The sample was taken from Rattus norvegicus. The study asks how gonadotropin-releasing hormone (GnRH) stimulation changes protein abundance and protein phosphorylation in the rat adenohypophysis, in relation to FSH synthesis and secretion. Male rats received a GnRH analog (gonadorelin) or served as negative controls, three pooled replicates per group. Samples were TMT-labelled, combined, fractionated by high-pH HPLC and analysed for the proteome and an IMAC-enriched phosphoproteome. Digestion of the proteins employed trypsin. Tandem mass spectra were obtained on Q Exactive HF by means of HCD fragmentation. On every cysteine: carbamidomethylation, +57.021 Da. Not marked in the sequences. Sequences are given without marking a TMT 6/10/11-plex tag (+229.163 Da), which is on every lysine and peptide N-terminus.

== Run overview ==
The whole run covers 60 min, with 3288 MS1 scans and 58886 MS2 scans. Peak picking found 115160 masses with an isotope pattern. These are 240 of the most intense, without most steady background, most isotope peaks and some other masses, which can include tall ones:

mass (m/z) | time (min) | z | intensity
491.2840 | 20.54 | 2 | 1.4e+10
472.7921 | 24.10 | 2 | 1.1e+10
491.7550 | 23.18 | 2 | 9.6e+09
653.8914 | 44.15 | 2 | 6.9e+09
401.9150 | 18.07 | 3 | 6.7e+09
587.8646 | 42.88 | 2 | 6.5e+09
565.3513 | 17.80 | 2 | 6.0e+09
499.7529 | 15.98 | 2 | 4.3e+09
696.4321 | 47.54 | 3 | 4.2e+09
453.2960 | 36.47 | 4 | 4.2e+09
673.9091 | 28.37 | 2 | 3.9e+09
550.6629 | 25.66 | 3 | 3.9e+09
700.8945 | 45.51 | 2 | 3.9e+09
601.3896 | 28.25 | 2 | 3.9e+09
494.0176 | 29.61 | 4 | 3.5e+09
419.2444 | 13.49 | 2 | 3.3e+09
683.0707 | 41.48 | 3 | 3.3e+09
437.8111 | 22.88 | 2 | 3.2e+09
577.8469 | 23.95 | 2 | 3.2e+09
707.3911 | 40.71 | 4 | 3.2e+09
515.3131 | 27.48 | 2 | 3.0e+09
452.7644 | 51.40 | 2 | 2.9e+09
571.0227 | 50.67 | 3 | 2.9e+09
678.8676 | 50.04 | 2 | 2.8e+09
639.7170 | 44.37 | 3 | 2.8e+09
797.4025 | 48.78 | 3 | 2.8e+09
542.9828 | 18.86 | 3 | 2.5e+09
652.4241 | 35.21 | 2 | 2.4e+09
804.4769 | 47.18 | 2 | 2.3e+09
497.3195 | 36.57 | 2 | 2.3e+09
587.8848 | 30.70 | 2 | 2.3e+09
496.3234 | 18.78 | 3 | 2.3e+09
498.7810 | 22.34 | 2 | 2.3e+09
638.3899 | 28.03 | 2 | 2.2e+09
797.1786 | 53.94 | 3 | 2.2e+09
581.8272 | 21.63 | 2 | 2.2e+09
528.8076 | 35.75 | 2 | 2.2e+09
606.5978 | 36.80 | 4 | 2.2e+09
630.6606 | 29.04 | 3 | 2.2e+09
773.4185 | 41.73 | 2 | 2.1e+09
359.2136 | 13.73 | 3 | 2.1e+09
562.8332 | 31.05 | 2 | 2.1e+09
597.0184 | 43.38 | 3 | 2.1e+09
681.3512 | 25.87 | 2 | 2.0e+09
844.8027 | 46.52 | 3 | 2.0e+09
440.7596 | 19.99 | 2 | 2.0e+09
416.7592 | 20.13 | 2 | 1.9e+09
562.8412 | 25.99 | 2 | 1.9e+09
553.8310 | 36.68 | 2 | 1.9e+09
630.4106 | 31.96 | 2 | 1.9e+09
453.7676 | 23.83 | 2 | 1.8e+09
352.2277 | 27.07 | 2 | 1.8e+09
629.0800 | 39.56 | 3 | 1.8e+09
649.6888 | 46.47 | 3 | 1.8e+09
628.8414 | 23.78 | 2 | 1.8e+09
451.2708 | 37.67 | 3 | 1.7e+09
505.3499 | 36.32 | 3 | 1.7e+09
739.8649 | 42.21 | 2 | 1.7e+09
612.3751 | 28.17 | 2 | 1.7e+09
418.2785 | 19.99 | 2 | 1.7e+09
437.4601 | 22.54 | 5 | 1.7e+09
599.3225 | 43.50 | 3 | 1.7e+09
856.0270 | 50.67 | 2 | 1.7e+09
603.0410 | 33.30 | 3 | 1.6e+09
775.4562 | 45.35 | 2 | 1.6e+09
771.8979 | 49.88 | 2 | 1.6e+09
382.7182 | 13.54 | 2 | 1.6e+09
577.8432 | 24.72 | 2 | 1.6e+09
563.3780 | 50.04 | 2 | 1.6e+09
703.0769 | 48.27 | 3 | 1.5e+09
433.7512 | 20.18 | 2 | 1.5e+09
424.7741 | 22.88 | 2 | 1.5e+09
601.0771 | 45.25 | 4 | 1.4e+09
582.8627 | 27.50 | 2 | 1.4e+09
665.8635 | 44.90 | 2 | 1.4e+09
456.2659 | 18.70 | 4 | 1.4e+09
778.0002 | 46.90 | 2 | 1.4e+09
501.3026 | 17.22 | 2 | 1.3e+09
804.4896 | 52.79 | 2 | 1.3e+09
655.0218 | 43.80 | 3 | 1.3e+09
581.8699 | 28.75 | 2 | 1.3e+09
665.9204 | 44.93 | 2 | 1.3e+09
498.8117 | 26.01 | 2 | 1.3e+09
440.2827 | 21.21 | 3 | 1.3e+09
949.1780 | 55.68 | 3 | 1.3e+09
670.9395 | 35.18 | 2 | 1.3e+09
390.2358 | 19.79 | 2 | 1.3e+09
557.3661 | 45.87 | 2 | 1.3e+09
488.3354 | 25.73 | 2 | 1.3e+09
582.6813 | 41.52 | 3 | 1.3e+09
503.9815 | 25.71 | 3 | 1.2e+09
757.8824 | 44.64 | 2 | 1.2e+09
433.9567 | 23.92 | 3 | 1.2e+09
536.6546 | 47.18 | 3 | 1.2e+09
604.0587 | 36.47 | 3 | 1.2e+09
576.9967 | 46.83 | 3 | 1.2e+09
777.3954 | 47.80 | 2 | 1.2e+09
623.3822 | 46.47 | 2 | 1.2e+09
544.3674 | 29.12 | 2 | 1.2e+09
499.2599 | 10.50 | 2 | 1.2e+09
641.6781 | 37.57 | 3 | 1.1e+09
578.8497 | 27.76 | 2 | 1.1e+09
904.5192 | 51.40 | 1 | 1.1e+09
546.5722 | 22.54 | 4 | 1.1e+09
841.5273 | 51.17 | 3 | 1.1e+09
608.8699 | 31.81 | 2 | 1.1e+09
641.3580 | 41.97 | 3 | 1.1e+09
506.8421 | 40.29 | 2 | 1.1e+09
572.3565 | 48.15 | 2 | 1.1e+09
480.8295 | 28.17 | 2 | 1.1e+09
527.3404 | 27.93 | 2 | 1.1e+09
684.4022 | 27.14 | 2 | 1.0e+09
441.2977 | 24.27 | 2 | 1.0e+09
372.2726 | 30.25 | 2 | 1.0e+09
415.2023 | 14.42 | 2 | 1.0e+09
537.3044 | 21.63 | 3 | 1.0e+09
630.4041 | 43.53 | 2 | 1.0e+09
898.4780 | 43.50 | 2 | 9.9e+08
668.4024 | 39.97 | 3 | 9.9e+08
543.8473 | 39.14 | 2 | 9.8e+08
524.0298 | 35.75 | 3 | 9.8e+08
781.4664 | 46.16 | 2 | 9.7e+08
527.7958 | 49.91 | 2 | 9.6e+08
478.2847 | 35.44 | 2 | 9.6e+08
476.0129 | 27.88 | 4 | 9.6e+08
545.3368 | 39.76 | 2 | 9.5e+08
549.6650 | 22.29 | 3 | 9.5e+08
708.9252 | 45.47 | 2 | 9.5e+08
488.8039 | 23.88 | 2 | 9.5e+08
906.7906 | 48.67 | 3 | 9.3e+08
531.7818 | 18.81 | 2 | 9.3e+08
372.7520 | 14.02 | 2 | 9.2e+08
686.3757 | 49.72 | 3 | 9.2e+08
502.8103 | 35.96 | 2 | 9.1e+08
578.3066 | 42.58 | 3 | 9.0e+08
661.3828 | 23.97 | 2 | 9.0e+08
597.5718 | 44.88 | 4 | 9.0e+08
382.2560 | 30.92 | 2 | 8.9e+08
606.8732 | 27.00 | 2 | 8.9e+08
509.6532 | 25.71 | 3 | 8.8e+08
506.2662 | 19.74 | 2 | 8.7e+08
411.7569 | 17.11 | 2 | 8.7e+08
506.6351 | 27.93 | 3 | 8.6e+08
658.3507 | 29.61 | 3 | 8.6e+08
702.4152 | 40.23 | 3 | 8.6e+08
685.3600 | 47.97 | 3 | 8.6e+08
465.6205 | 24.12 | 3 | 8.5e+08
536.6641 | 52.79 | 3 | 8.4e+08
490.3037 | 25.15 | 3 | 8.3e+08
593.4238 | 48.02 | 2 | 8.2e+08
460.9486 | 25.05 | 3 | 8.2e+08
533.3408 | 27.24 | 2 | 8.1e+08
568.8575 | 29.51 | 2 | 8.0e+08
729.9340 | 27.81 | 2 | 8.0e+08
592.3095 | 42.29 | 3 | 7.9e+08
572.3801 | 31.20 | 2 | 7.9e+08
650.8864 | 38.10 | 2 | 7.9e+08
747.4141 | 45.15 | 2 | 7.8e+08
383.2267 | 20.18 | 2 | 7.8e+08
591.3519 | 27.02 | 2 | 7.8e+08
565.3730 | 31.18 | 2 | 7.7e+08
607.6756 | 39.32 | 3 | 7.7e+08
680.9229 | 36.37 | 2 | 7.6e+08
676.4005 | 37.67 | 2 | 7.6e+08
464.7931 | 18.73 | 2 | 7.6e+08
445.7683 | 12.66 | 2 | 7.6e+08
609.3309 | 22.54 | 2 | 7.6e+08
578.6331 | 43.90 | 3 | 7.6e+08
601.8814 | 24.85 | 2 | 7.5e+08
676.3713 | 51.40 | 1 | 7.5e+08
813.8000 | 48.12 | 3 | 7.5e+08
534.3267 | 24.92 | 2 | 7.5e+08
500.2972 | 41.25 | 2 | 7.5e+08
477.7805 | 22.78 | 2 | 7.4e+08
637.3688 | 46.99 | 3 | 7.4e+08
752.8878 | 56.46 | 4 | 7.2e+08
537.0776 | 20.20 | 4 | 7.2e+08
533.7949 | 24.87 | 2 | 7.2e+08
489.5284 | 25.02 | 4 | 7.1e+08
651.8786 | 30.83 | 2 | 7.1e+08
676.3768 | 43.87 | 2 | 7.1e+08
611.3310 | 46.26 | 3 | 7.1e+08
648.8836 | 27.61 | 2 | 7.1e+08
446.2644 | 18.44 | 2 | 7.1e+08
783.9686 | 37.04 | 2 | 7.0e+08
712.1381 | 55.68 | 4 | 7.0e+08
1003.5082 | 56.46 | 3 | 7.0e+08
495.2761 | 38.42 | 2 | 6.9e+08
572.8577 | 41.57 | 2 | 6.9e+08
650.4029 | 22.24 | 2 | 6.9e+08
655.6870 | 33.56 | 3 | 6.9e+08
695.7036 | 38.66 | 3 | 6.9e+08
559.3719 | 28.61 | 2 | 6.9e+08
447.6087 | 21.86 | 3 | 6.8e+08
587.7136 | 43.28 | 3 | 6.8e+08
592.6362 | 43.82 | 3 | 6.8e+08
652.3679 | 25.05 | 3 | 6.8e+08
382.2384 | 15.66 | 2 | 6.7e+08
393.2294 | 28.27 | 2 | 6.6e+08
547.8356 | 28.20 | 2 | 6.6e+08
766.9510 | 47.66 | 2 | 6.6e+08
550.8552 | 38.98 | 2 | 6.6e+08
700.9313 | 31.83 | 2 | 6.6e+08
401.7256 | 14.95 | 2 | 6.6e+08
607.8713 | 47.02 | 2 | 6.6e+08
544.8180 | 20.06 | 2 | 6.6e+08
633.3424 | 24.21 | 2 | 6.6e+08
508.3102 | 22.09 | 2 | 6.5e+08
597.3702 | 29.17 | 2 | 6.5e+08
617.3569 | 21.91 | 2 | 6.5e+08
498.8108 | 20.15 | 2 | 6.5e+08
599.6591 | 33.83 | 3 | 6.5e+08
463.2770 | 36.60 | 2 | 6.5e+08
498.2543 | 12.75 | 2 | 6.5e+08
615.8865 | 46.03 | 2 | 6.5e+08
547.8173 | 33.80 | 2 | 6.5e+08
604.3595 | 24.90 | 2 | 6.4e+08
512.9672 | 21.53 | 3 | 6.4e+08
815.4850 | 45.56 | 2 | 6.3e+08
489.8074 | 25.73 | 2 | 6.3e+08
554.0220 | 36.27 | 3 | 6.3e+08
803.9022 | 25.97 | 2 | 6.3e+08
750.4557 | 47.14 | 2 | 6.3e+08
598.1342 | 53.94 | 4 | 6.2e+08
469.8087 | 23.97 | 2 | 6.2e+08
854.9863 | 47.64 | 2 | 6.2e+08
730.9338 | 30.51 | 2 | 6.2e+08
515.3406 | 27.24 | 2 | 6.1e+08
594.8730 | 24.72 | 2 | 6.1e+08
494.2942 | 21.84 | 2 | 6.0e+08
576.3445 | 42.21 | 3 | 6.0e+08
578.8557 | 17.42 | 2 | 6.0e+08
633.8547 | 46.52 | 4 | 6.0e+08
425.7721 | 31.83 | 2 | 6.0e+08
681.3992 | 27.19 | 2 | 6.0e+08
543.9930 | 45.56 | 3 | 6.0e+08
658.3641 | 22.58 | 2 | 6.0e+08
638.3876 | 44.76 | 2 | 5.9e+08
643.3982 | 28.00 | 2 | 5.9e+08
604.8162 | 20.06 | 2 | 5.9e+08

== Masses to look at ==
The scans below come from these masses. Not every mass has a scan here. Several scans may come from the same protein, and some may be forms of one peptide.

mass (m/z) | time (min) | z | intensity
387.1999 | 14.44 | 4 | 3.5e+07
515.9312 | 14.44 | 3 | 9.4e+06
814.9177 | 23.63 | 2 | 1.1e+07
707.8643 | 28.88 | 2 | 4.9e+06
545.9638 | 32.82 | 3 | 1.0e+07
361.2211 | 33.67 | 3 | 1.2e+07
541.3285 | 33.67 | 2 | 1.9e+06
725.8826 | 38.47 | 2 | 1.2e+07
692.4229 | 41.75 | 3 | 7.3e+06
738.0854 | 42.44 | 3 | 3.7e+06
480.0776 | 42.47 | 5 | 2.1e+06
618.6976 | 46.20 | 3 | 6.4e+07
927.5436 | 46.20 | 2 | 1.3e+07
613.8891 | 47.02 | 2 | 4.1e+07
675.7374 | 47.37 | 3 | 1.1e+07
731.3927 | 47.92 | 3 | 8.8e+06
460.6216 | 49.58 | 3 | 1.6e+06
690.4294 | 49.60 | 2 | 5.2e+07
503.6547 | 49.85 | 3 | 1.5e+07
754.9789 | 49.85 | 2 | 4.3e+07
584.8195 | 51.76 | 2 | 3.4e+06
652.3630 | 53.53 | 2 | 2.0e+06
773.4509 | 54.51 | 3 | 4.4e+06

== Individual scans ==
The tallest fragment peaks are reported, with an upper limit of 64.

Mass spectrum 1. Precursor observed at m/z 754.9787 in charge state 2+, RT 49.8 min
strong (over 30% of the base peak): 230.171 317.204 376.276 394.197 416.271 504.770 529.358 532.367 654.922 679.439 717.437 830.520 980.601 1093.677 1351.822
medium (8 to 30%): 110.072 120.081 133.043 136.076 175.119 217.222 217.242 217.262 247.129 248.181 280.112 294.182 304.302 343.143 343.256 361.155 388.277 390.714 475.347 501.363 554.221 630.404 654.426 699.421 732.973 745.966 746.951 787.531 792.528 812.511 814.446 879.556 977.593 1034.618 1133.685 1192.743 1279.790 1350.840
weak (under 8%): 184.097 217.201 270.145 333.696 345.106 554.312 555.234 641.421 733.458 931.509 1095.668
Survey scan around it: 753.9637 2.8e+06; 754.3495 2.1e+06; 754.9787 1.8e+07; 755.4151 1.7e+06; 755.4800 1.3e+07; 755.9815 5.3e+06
Best candidate: SVITSIFGVK
P(correct): 99%
Source protein: Isoleucine--tRNA ligase, cytoplasmic (Iars1, F1LS86)
Fragment annotation: F immonium at 120.081, whole tag at 230.171, b1 at 317.204, y1 at 376.276, a2 at 388.277, b2 at 416.271, y2 at 475.347, a3 at 501.363, b3 at 529.358, y3 at 532.367, b4 at 630.404, y4 at 679.439, b5-H2O at 699.421, b5 at 717.437, p-H2O^2 at 745.966, y5 at 792.528, b6-H2O at 812.511, b6 at 830.520, y6 at 879.556, b7 at 977.593, y7 at 980.601, b8 at 1034.618, y8 at 1093.677, b9 at 1133.685, y9 at 1192.743

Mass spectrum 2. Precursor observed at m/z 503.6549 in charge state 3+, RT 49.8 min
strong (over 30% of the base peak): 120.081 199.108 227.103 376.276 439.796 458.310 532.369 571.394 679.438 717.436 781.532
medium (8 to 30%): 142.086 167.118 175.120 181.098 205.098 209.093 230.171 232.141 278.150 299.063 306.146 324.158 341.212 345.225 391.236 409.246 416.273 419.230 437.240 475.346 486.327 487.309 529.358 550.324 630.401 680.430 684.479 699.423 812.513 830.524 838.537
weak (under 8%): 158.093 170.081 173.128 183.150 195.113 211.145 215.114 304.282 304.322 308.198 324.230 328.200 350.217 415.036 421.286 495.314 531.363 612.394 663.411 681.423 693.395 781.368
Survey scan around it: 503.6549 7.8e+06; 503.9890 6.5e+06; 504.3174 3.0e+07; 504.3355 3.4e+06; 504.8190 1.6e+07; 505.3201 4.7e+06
The same neutral mass as scan 1, in a different charge state and at about the same time. The peaks in common include that scan's b3, b4, b5, b6, y1, y2, y3 and y4.
Best candidate: SVITSIFGVK
P(correct): 99%
Source protein: Isoleucine--tRNA ligase, cytoplasmic (Iars1, F1LS86)
Fragment annotation: F immonium at 120.081, whole tag at 230.171, y1 at 376.276, b2 at 416.273, y2 at 475.346, b3 at 529.358, y3 at 532.369, b4-H2O at 612.394, b4 at 630.401, y4 at 679.438, b5-H2O at 699.423, b5 at 717.436, b6-H2O at 812.513, b6 at 830.524

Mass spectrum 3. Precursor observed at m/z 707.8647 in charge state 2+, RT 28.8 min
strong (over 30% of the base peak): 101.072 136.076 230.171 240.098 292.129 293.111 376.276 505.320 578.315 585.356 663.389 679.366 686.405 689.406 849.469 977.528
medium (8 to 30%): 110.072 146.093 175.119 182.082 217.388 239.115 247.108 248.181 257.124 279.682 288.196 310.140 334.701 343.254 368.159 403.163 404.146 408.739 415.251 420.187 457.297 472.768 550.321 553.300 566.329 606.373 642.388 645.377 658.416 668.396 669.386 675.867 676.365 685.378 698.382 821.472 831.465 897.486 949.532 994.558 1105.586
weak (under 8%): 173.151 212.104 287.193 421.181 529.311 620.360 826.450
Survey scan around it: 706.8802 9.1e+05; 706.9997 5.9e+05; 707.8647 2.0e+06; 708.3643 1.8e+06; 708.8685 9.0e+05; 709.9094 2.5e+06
Best candidate: INQTYQQQY
P(correct): 99%
Source protein: Annexin A4 (Anxa4, P55260)
Fragment annotation: Q immonium at 101.072, Y immonium at 136.076, y1 at 182.082, whole tag at 230.171, y2-H2O at 292.129, y2-NH3 at 293.111, y2 at 310.140, b1 at 343.254, y3-H2O at 420.187, b2 at 457.297, b3 at 585.356, b4-H2O at 668.396, b4 at 686.405, a5 at 821.472, b5-H2O at 831.465, b5 at 849.469, a6 at 949.532, b6 at 977.528, b7 at 1105.586

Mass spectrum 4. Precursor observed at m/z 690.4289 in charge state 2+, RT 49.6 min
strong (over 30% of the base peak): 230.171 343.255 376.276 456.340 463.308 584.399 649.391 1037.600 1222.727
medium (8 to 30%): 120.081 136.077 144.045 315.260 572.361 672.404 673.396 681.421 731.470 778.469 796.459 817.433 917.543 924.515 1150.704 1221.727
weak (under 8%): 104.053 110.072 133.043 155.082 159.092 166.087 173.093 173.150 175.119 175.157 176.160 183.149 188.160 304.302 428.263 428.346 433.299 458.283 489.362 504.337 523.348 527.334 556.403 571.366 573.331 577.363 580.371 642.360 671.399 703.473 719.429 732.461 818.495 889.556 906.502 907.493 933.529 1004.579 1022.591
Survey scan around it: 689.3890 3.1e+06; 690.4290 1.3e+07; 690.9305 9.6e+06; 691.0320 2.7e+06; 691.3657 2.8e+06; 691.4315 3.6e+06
Best candidate: ILQFWSK
P(correct): 99%
Source protein: Isoleucine--tRNA ligase, cytoplasmic (Iars1, F1LS86)
Fragment annotation: F immonium at 120.081, W immonium at 159.092, whole tag at 230.171, a1 at 315.260, b1 at 343.255, y1 at 376.276, a2 at 428.346, b2 at 456.340, y2 at 463.308, a3 at 556.403, b3 at 584.399, y3 at 649.391, p-H2O^2 at 681.421, a4 at 703.473, b4 at 731.470, y4 at 796.459, a5 at 889.556, y5-H2O at 906.502, y5-NH3 at 907.493, b5 at 917.543, y5 at 924.515, b6 at 1004.579, y6 at 1037.600

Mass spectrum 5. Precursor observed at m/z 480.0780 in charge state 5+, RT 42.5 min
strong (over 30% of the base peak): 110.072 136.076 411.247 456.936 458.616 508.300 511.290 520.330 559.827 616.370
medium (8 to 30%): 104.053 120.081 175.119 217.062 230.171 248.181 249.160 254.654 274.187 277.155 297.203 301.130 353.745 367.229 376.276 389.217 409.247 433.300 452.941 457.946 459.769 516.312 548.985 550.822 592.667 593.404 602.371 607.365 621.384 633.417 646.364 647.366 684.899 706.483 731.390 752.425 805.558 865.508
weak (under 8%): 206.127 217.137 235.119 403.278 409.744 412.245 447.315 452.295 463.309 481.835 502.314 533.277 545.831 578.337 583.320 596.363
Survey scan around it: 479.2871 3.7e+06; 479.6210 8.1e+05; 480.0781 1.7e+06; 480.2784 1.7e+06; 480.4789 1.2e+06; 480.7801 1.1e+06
Best candidate: DKDTLSIHYLMLPHVR
P(correct): 99%
Source protein: Isoleucine--tRNA ligase, cytoplasmic (Iars1, F1LS86)
Fragment annotation: M immonium at 104.053, H immonium at 110.072, Y immonium at 136.076, y1 at 175.119, y3^2 at 206.127, whole tag at 230.171, int. PH at 235.119, int. YL-CO at 249.160, y4^2 at 254.654, y2 at 274.187, int. YL at 277.155, int. HY at 301.130, y9^3 at 389.217, b3^2 at 409.247, y3 at 411.247, b8^3 at 456.936, b4^2 at 459.769, y4 at 508.300, b9^3 at 511.290, b5^2 at 516.312, b10^3 at 548.985, b6-H2O^2 at 550.822, b6^2 at 559.827, y9^2 at 583.320, b11^3 at 592.667, b7-H2O^2 at 607.365, b7^2 at 616.370, y5 at 621.384, b8^2 at 684.899, y6 at 752.425, y7 at 865.508

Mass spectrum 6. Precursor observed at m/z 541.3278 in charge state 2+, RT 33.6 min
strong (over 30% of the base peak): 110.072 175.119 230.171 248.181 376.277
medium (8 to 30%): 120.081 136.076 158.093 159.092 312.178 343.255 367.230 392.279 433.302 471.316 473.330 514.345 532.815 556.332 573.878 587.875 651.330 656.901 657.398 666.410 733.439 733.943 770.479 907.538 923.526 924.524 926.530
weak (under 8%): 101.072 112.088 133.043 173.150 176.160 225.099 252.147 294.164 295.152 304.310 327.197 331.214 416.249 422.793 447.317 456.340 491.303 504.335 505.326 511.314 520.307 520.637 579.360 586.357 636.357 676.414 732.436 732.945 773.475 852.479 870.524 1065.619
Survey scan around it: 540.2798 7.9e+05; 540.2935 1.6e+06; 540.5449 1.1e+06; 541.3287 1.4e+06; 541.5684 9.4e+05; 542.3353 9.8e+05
Best candidate: WGLALHR
P(correct): 95%
Source protein: Transforming growth factor beta receptor 3 like (Tgfbr3l, A0ABK0M4B4)
Fragment annotation: H immonium at 110.072, R-NH3 immonium at 112.088, y1-NH3 at 158.093, W immonium at 159.092, y1 at 175.119, whole tag at 230.171, y2-NH3 at 295.152, y2 at 312.178, b1 at 416.249, p-NH3^2 at 532.815, b3 at 586.357, b4 at 657.398, y6 at 666.410, b5 at 770.479, b6 at 907.538

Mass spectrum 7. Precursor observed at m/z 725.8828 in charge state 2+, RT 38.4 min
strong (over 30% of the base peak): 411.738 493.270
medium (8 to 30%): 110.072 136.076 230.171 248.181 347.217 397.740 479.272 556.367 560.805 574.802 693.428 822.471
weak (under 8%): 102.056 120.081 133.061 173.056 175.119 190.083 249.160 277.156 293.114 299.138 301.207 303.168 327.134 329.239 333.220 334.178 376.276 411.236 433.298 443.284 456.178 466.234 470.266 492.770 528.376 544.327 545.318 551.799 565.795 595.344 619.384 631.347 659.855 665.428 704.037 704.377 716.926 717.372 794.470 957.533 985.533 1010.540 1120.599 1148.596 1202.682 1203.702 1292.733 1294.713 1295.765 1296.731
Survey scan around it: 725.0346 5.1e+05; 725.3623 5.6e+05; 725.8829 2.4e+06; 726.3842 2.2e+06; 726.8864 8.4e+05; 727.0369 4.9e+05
Best candidate: VNIHEYYLGN
P(correct): 99%
Source protein: Endoplasmic reticulum lectin (Erlec1, A6JQD3)
Fragment annotation: E immonium at 102.056, H immonium at 110.072, y1 at 133.061, Y immonium at 136.076, y2-NH3 at 173.056, y2 at 190.083, whole tag at 230.171, int. YL-CO at 249.160, int. YL at 277.156, int. EY at 293.114, int. YY-CO at 299.138, y3 at 303.168, int. YY at 327.134, b1 at 329.239, int. YLG at 334.178, b5^2 at 411.738, b2 at 443.284, int. EYY at 456.178, y4 at 466.234, b6^2 at 493.270, a3 at 528.376, b3 at 556.367, b7-H2O^2 at 565.795, b7^2 at 574.802, b8^2 at 631.347, b9^2 at 659.855, a4 at 665.428, b4 at 693.428, p-NH3^2 at 717.372, a5 at 794.470, b5 at 822.471, a6 at 957.533, b6 at 985.533, a7 at 1120.599, b7 at 1148.596

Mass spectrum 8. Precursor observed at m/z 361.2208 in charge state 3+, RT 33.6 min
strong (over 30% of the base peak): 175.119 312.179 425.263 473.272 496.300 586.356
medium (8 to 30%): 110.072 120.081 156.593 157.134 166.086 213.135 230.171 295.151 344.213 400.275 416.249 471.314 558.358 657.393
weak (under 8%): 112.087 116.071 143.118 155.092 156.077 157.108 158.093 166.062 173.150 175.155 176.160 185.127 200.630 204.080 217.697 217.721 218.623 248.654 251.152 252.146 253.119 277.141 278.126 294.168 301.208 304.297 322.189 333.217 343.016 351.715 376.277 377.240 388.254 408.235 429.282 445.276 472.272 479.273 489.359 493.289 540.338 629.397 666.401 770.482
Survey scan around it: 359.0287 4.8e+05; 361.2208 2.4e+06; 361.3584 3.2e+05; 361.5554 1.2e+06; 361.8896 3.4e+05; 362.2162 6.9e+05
Same neutral mass as scan 6, at another charge and at about the same time. Recurring here: scan 6's b1, b3, b4, b5, y1, y2 and y6.
Best candidate: WGLALHR
P(correct): 99%
Source protein: Transforming growth factor beta receptor 3 like (Tgfbr3l, A0ABK0M4B4)
Fragment annotation: H immonium at 110.072, R-NH3 immonium at 112.087, y2^2 at 156.593, y1-H2O at 157.108, int. LA-CO at 157.134, y1-NH3 at 158.093, y1 at 175.119, int. LA at 185.127, y3^2 at 213.135, whole tag at 230.171, y4^2 at 248.654, int. LH at 251.152, y2-H2O at 294.168, y2-NH3 at 295.151, y2 at 312.179, int. ALH at 322.189, a1 at 388.254, y3-NH3 at 408.235, b1 at 416.249, y3 at 425.263, a2 at 445.276, b2 at 473.272, y4-NH3 at 479.273, y4 at 496.300, a3 at 558.358, b3 at 586.356, a4 at 629.397, b4 at 657.393, y6 at 666.401, b5 at 770.482

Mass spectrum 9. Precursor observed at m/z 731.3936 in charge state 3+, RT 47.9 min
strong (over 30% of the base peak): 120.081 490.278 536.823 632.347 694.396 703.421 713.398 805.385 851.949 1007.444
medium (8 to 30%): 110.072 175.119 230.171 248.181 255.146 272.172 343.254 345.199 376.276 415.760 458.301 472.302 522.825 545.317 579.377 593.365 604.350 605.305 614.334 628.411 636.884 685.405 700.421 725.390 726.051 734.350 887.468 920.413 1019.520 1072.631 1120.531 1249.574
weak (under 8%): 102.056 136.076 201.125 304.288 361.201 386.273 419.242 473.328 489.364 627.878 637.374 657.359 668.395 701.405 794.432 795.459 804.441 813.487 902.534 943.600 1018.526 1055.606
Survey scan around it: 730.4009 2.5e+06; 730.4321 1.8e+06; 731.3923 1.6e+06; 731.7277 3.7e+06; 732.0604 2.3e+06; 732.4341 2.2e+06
Best candidate: RPLFSLELSDAEDAFPR
P(correct): 99%
Source protein: Transforming growth factor beta receptor 3 like (Tgfbr3l, A0ABK0M4B4)
Fragment annotation: E immonium at 102.056, F immonium at 120.081, y1 at 175.119, int. SL at 201.125, whole tag at 230.171, y2-NH3 at 255.146, y2 at 272.172, b1 at 386.273, b5^2 at 415.760, y3 at 419.242, b6^2 at 472.302, y4 at 490.278, b7^2 at 536.823, b3-NH3 at 579.377, b8^2 at 593.365, y5 at 605.305, b9-H2O^2 at 627.878, b9^2 at 636.884, b10^2 at 694.396, p-H2O^3 at 725.390, y6 at 734.350, b12^2 at 794.432, y7 at 805.385, b5-NH3 at 813.487, b13^2 at 851.949, b14^2 at 887.468, y8 at 920.413, b6 at 943.600, y9 at 1007.444, b7-NH3 at 1055.606, b7 at 1072.631, y10 at 1120.531, y11 at 1249.574

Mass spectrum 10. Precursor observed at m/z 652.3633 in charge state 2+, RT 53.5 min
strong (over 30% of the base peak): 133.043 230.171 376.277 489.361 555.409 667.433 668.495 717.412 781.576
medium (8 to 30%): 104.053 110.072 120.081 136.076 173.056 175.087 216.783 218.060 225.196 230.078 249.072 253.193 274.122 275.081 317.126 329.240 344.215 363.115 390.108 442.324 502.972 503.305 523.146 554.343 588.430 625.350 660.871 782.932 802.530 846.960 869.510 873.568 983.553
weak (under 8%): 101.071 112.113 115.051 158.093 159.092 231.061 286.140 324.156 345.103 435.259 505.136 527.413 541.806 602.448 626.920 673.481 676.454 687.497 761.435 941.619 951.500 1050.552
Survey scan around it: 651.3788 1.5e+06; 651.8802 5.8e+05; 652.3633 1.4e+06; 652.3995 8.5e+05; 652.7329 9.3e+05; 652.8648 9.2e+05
Best candidate: VLLILCGGDD
P(correct): 99%
Source protein: Annexin A4 (Anxa4, P55260)
Fragment annotation: C(cam) immonium at 133.043, int. GGD at 230.078, whole tag at 230.171, y2-H2O at 231.061, y2 at 249.072, int. CGG at 275.081, b1 at 329.240, y4-H2O at 345.103, y4 at 363.115, int. CGGD at 390.108, b2 at 442.324, y5-H2O at 505.136, y5 at 523.146, a3 at 527.413, b3 at 555.409, b4 at 668.495, b5 at 781.576

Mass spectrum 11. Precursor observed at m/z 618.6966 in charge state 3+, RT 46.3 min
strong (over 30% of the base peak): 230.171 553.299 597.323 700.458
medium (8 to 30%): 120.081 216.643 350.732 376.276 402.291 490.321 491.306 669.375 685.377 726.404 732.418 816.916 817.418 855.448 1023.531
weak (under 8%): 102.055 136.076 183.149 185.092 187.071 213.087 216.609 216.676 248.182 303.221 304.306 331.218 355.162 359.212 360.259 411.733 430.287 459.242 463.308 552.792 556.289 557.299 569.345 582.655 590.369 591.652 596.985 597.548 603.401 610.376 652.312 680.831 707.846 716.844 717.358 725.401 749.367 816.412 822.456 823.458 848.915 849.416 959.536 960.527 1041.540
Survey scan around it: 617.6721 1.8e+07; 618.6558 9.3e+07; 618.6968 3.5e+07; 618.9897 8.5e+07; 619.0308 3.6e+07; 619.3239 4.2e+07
Best candidate: NDPIGEVSIPLNK
P(correct): 99%
Source protein: Synaptotagmin-7 (Syt7, Q62747)
Fragment annotation: E immonium at 102.055, whole tag at 230.171, y4^2 at 350.732, y1 at 376.276, b2 at 459.242, y2 at 490.321, b3 at 556.289, y3 at 603.401, b4 at 669.375, y4 at 700.458, b5 at 726.404, b6 at 855.448, b8-H2O at 1023.531, b8 at 1041.540
Likely co-fragmented peptide: EPLYIGGAPDFSK/3 at m/z 618.02, with y2 at 463.308, y3 at 610.376, y4 at 725.401, b4 at 732.418, y5 at 822.456, b7 at 959.536

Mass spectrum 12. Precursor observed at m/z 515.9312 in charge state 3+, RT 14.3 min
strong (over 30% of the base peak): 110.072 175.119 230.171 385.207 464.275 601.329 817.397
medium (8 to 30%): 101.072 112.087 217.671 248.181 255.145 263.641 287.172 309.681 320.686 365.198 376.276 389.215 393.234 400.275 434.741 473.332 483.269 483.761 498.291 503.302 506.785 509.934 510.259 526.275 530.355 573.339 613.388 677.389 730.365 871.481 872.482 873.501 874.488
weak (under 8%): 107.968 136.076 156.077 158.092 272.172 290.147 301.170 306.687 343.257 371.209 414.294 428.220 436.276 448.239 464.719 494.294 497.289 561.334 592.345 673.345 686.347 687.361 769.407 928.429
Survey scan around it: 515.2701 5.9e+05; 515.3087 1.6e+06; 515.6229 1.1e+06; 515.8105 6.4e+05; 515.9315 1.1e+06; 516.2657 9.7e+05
Best candidate: YAHQSGFHVDR
P(correct): 99%
Source protein: Isoleucine--tRNA ligase, cytoplasmic (Iars1, F1LS86)
Fragment annotation: Q immonium at 101.072, H immonium at 110.072, R-NH3 immonium at 112.087, Y immonium at 136.076, y1-NH3 at 158.092, y1 at 175.119, whole tag at 230.171, y4^2 at 263.641, y2 at 290.147, b3^2 at 301.170, b4^2 at 365.198, y3-H2O at 371.209, y3 at 389.215, b1 at 393.234, b6-H2O^2 at 428.220, a2 at 436.276, b2 at 464.275, y8-NH3^2 at 464.719, p-H2O^3 at 509.934, p-NH3^3 at 510.259, y4 at 526.275, a3 at 573.339, b3 at 601.329, y5 at 673.345, y6 at 730.365, y7 at 817.397, y8-NH3 at 928.429
Likely co-fragmented peptide: ATTHEVM[Oxidation]GPK/3 at m/z 515.62, with y1 at 376.276, y2 at 473.332, b3 at 503.302, y3 at 530.355, y4 at 677.389, b5 at 769.407

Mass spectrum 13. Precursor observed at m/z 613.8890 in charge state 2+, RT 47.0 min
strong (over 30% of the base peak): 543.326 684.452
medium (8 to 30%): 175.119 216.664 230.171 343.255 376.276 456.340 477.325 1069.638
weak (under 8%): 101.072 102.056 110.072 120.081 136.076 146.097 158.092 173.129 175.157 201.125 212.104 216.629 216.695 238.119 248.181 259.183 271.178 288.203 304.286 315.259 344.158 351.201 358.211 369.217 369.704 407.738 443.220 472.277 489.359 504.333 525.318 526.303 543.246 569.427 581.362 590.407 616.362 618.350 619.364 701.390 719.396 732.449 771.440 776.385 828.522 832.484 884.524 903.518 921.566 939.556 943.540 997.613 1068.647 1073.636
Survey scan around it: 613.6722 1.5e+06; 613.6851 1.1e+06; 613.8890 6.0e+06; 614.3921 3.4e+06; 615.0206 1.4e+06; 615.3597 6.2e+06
Best candidate: LLIDPASIR
P(correct): 99%
Source protein: Isoleucine--tRNA ligase, cytoplasmic (Iars1, F1LS86)
Fragment annotation: y1-NH3 at 158.092, int. SI-CO at 173.129, y1 at 175.119, int. SI at 201.125, whole tag at 230.171, y2-NH3 at 271.178, y2 at 288.203, a1 at 315.259, b1 at 343.255, y3-NH3 at 358.211, int. PASI at 369.217, b2 at 456.340, y5-H2O at 525.318, y5-NH3 at 526.303, y5 at 543.326, b3 at 569.427, b4 at 684.452, y7 at 771.440, y8 at 884.524, b7-H2O at 921.566

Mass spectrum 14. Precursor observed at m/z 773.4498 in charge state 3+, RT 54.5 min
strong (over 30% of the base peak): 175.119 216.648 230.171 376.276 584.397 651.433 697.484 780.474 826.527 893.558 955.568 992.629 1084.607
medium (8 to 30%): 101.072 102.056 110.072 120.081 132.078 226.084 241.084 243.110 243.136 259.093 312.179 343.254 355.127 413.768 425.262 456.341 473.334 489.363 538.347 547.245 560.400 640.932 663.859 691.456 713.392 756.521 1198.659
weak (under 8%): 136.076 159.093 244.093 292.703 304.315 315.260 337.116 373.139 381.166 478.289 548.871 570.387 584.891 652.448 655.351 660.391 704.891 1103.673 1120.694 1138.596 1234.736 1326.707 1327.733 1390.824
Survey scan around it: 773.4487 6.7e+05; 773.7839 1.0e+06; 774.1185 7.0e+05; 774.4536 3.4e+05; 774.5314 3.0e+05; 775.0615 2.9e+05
Best candidate: LLQLEEENQVLELLIHR
P(correct): 99%
Source protein: Mediator of RNA polymerase II transcription subunit 4 (Med4, Q561Q8)
Fragment annotation: Q immonium at 101.072, E immonium at 102.056, H immonium at 110.072, y1 at 175.119, int. EN-H2O at 226.084, whole tag at 230.171, int. EE-H2O at 241.084, int. NQ at 243.110, int. LE at 243.136, int. EN at 244.093, int. EE at 259.093, y2 at 312.179, a1 at 315.260, b1 at 343.254, int. EEN-H2O at 355.127, int. EEN at 373.139, y3 at 425.262, b2 at 456.341, y4 at 538.347, b3 at 584.397, y5 at 651.433, b4 at 697.484, y6 at 780.474, b5 at 826.527, y7 at 893.558, b6 at 955.568, y8 at 992.629, b7 at 1084.607, y9 at 1120.694, b8 at 1198.659, y10 at 1234.736, b9 at 1326.707

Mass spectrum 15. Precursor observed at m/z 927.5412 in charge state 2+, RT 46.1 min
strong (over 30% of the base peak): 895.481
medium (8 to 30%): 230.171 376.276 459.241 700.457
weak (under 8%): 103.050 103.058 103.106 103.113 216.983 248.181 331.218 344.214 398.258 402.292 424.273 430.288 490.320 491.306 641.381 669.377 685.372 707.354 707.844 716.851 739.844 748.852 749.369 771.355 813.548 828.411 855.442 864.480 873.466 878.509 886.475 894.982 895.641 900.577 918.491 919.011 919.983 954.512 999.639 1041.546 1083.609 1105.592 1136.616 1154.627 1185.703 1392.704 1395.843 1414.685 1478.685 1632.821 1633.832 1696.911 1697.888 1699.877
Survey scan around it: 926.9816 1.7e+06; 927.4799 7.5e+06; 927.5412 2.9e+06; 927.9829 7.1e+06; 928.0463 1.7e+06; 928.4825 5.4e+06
Same neutral mass as scan 11, at another charge and at about the same time. Shared peaks include scan 11's b2, b4, b6, b8, y1, y2 and y4.
Best candidate: NDPIGEVSIPLNK
P(correct): 99%
Source protein: Synaptotagmin-7 (Syt7, Q62747)
Fragment annotation: whole tag at 230.171, b1 at 344.214, y1 at 376.276, b2 at 459.241, y2 at 490.320, y10-NH3^2 at 641.381, b4 at 669.377, y4 at 700.457, y5 at 813.548, b6 at 855.442, y6 at 900.577, b7 at 954.512, y7 at 999.639, b8 at 1041.546, b9-H2O at 1136.616, b9 at 1154.627, y9 at 1185.703, y11 at 1395.843

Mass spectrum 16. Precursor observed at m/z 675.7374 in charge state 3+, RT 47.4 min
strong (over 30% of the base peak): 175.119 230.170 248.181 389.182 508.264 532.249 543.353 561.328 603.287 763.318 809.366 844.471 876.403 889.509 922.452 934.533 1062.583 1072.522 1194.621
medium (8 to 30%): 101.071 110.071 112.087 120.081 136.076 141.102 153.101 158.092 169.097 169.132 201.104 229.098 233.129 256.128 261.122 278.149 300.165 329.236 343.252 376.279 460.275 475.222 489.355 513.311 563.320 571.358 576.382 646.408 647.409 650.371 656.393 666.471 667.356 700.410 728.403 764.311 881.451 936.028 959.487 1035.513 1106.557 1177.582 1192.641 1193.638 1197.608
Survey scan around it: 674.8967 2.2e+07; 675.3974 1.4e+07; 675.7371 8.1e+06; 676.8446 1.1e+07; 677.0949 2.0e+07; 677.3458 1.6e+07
Best candidate: none found

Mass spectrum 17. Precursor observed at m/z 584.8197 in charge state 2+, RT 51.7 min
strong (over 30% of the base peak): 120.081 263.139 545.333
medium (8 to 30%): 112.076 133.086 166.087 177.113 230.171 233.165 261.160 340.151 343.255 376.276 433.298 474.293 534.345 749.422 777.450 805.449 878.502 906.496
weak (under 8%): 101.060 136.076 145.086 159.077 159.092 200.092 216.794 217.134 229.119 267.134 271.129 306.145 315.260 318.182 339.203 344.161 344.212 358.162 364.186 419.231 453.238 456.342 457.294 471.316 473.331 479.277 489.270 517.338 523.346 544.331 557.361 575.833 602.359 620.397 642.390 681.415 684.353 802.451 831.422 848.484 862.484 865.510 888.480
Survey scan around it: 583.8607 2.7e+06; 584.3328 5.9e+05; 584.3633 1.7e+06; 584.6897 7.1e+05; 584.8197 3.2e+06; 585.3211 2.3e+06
Best candidate: LMAPYTPF
P(correct): 99%
Source protein: Isoleucine--tRNA ligase, cytoplasmic (Iars1, F1LS86)
Fragment annotation: F immonium at 120.081, Y immonium at 136.076, y1 at 166.087, whole tag at 230.171, y2 at 263.139, a1 at 315.260, b1 at 343.255, y3 at 364.186, b2 at 474.293, a3 at 517.338, b3 at 545.333, b4 at 642.390, a5 at 777.450, b5 at 805.449, a6 at 878.502, b6-H2O at 888.480, b6 at 906.496

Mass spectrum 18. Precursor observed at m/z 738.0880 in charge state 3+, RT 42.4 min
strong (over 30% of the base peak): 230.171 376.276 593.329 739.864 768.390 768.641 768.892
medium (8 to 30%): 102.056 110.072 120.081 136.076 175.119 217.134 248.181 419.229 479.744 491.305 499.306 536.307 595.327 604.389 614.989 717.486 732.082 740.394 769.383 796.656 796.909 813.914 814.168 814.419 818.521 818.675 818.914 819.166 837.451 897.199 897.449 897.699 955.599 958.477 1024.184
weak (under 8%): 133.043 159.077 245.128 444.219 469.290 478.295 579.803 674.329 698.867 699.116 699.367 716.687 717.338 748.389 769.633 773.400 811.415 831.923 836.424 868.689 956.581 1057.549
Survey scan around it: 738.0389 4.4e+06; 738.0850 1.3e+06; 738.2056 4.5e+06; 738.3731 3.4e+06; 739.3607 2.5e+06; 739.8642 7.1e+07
Best candidate: DNSQVNAVTVHTLLDK
P(correct): 99%
Source protein: Caveolae-associated protein 2 (Cavin2, Q66H98)
Fragment annotation: H immonium at 110.072, whole tag at 230.171, y1 at 376.276, y6-H2O^2 at 469.290, y6^2 at 478.295, y2 at 491.305, y3 at 604.389, b4 at 674.329, p-H2O^3 at 732.082, b12^2 at 748.389, b5 at 773.400, y5 at 818.521, b7 at 958.477, b8 at 1057.549

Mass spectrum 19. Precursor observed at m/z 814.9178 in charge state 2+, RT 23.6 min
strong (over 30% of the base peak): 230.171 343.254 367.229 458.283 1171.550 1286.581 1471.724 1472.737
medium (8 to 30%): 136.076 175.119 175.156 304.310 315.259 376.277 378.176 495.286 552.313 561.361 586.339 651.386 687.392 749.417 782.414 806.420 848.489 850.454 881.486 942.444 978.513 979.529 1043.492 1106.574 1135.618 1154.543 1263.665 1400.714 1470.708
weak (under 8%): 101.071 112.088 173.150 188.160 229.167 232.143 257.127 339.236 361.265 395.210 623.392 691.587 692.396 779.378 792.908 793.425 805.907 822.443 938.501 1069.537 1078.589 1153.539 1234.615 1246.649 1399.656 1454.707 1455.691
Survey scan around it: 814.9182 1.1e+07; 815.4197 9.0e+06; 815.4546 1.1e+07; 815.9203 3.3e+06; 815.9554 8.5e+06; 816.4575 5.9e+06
Best candidate: IN[Deamidated]QTYQQQYGR
P(correct): 99%
Source protein: Annexin A4 (Anxa4, P55260)
Fragment annotation: Q immonium at 101.071, R-NH3 immonium at 112.088, Y immonium at 136.076, y1 at 175.119, whole tag at 230.171, y2 at 232.143, int. QQ at 257.127, a1 at 315.259, b1 at 343.254, y3-NH3 at 378.176, y3 at 395.210, b2 at 458.283, b3 at 586.339, b4 at 687.392, y6 at 779.378, p-H2O^2 at 805.907, b5 at 850.454, y7 at 942.444, b6 at 978.513, y8 at 1043.492, b7 at 1106.574, y9-H2O at 1153.539, y9-H2O isotope at 1154.543, y9 at 1171.550, b8 at 1234.615, y10 at 1286.581, b10 at 1454.707

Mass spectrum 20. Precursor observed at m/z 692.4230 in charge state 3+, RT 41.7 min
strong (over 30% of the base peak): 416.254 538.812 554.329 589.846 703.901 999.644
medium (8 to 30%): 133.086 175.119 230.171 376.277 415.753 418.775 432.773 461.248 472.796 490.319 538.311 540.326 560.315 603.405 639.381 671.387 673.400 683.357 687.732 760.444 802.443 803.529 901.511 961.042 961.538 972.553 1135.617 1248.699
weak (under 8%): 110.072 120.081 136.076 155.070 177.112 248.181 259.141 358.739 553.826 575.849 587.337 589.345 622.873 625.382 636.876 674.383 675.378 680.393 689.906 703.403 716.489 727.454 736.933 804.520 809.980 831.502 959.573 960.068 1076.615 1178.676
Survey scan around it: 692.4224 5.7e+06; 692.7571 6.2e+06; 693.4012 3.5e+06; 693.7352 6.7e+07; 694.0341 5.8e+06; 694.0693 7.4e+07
Best candidate: KNYPDPVSIINK
P(correct): 99%
Source protein: Isoleucine--tRNA ligase, cytoplasmic (Iars1, F1LS86)
Fragment annotation: Y immonium at 136.076, whole tag at 230.171, y1 at 376.277, b3^2 at 432.773, y2 at 490.319, b5^2 at 538.812, b6^2 at 587.337, y3 at 603.405, b7^2 at 636.876, b8-H2O^2 at 671.387, b8^2 at 680.393, y4 at 716.489, b9^2 at 736.933, y5 at 803.529, y7 at 999.644, b5 at 1076.615

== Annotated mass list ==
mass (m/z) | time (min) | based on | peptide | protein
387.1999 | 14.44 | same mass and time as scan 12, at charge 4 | YAHQSGFHVDR | Iars1
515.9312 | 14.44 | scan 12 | YAHQSGFHVDR | Iars1
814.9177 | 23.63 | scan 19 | IN[Deamidated]QTYQQQYGR | Anxa4
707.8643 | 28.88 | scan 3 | INQTYQQQY | Anxa4
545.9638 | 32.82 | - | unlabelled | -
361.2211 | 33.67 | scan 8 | WGLALHR | Tgfbr3l
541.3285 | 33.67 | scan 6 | WGLALHR | Tgfbr3l
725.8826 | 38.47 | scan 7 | VNIHEYYLGN | Erlec1
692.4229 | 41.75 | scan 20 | KNYPDPVSIINK | Iars1
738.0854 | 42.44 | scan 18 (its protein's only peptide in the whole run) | DNSQVNAVTVHTLLDK | Cavin2 (rests on one peptide)
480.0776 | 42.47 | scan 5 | DKDTLSIHYLMLPHVR | Iars1
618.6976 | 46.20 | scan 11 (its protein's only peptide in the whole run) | NDPIGEVSIPLNK | Syt7 (rests on one peptide)
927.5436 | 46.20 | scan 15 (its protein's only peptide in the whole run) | NDPIGEVSIPLNK | Syt7 (rests on one peptide)
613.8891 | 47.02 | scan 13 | LLIDPASIR | Iars1
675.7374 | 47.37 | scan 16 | unlabelled | -
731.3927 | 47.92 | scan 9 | RPLFSLELSDAEDAFPR | Tgfbr3l
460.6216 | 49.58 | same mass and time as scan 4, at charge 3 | ILQFWSK | Iars1
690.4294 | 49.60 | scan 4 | ILQFWSK | Iars1
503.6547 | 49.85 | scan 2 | SVITSIFGVK | Iars1
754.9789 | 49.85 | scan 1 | SVITSIFGVK | Iars1
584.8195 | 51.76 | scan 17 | LMAPYTPF | Iars1
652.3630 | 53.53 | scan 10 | VLLILCGGDD | Anxa4
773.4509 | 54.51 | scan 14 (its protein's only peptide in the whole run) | LLQLEEENQVLELLIHR | Med4 (rests on one peptide)

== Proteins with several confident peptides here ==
- Scans 1, 2, 4, 5, 12, 13, 17 and 20: 7 peptides of Isoleucine--tRNA ligase, cytoplasmic (Iars1, F1LS86). These scans cover residues 18-24, 71-81, 606-617, 768-775, 786-810 and 1116-1125 of its 1262 residues.
- Scans 3, 10 and 19: 3 peptides of Annexin A4 (Anxa4, P55260). These scans cover residues 124-134 and 310-319 of its 319 residues.
- Scans 6, 8 and 9: 2 peptides of Transforming growth factor beta receptor 3 like (Tgfbr3l, A0ABK0M4B4). These scans cover residues 48-64 and 90-96 of its 300 residues.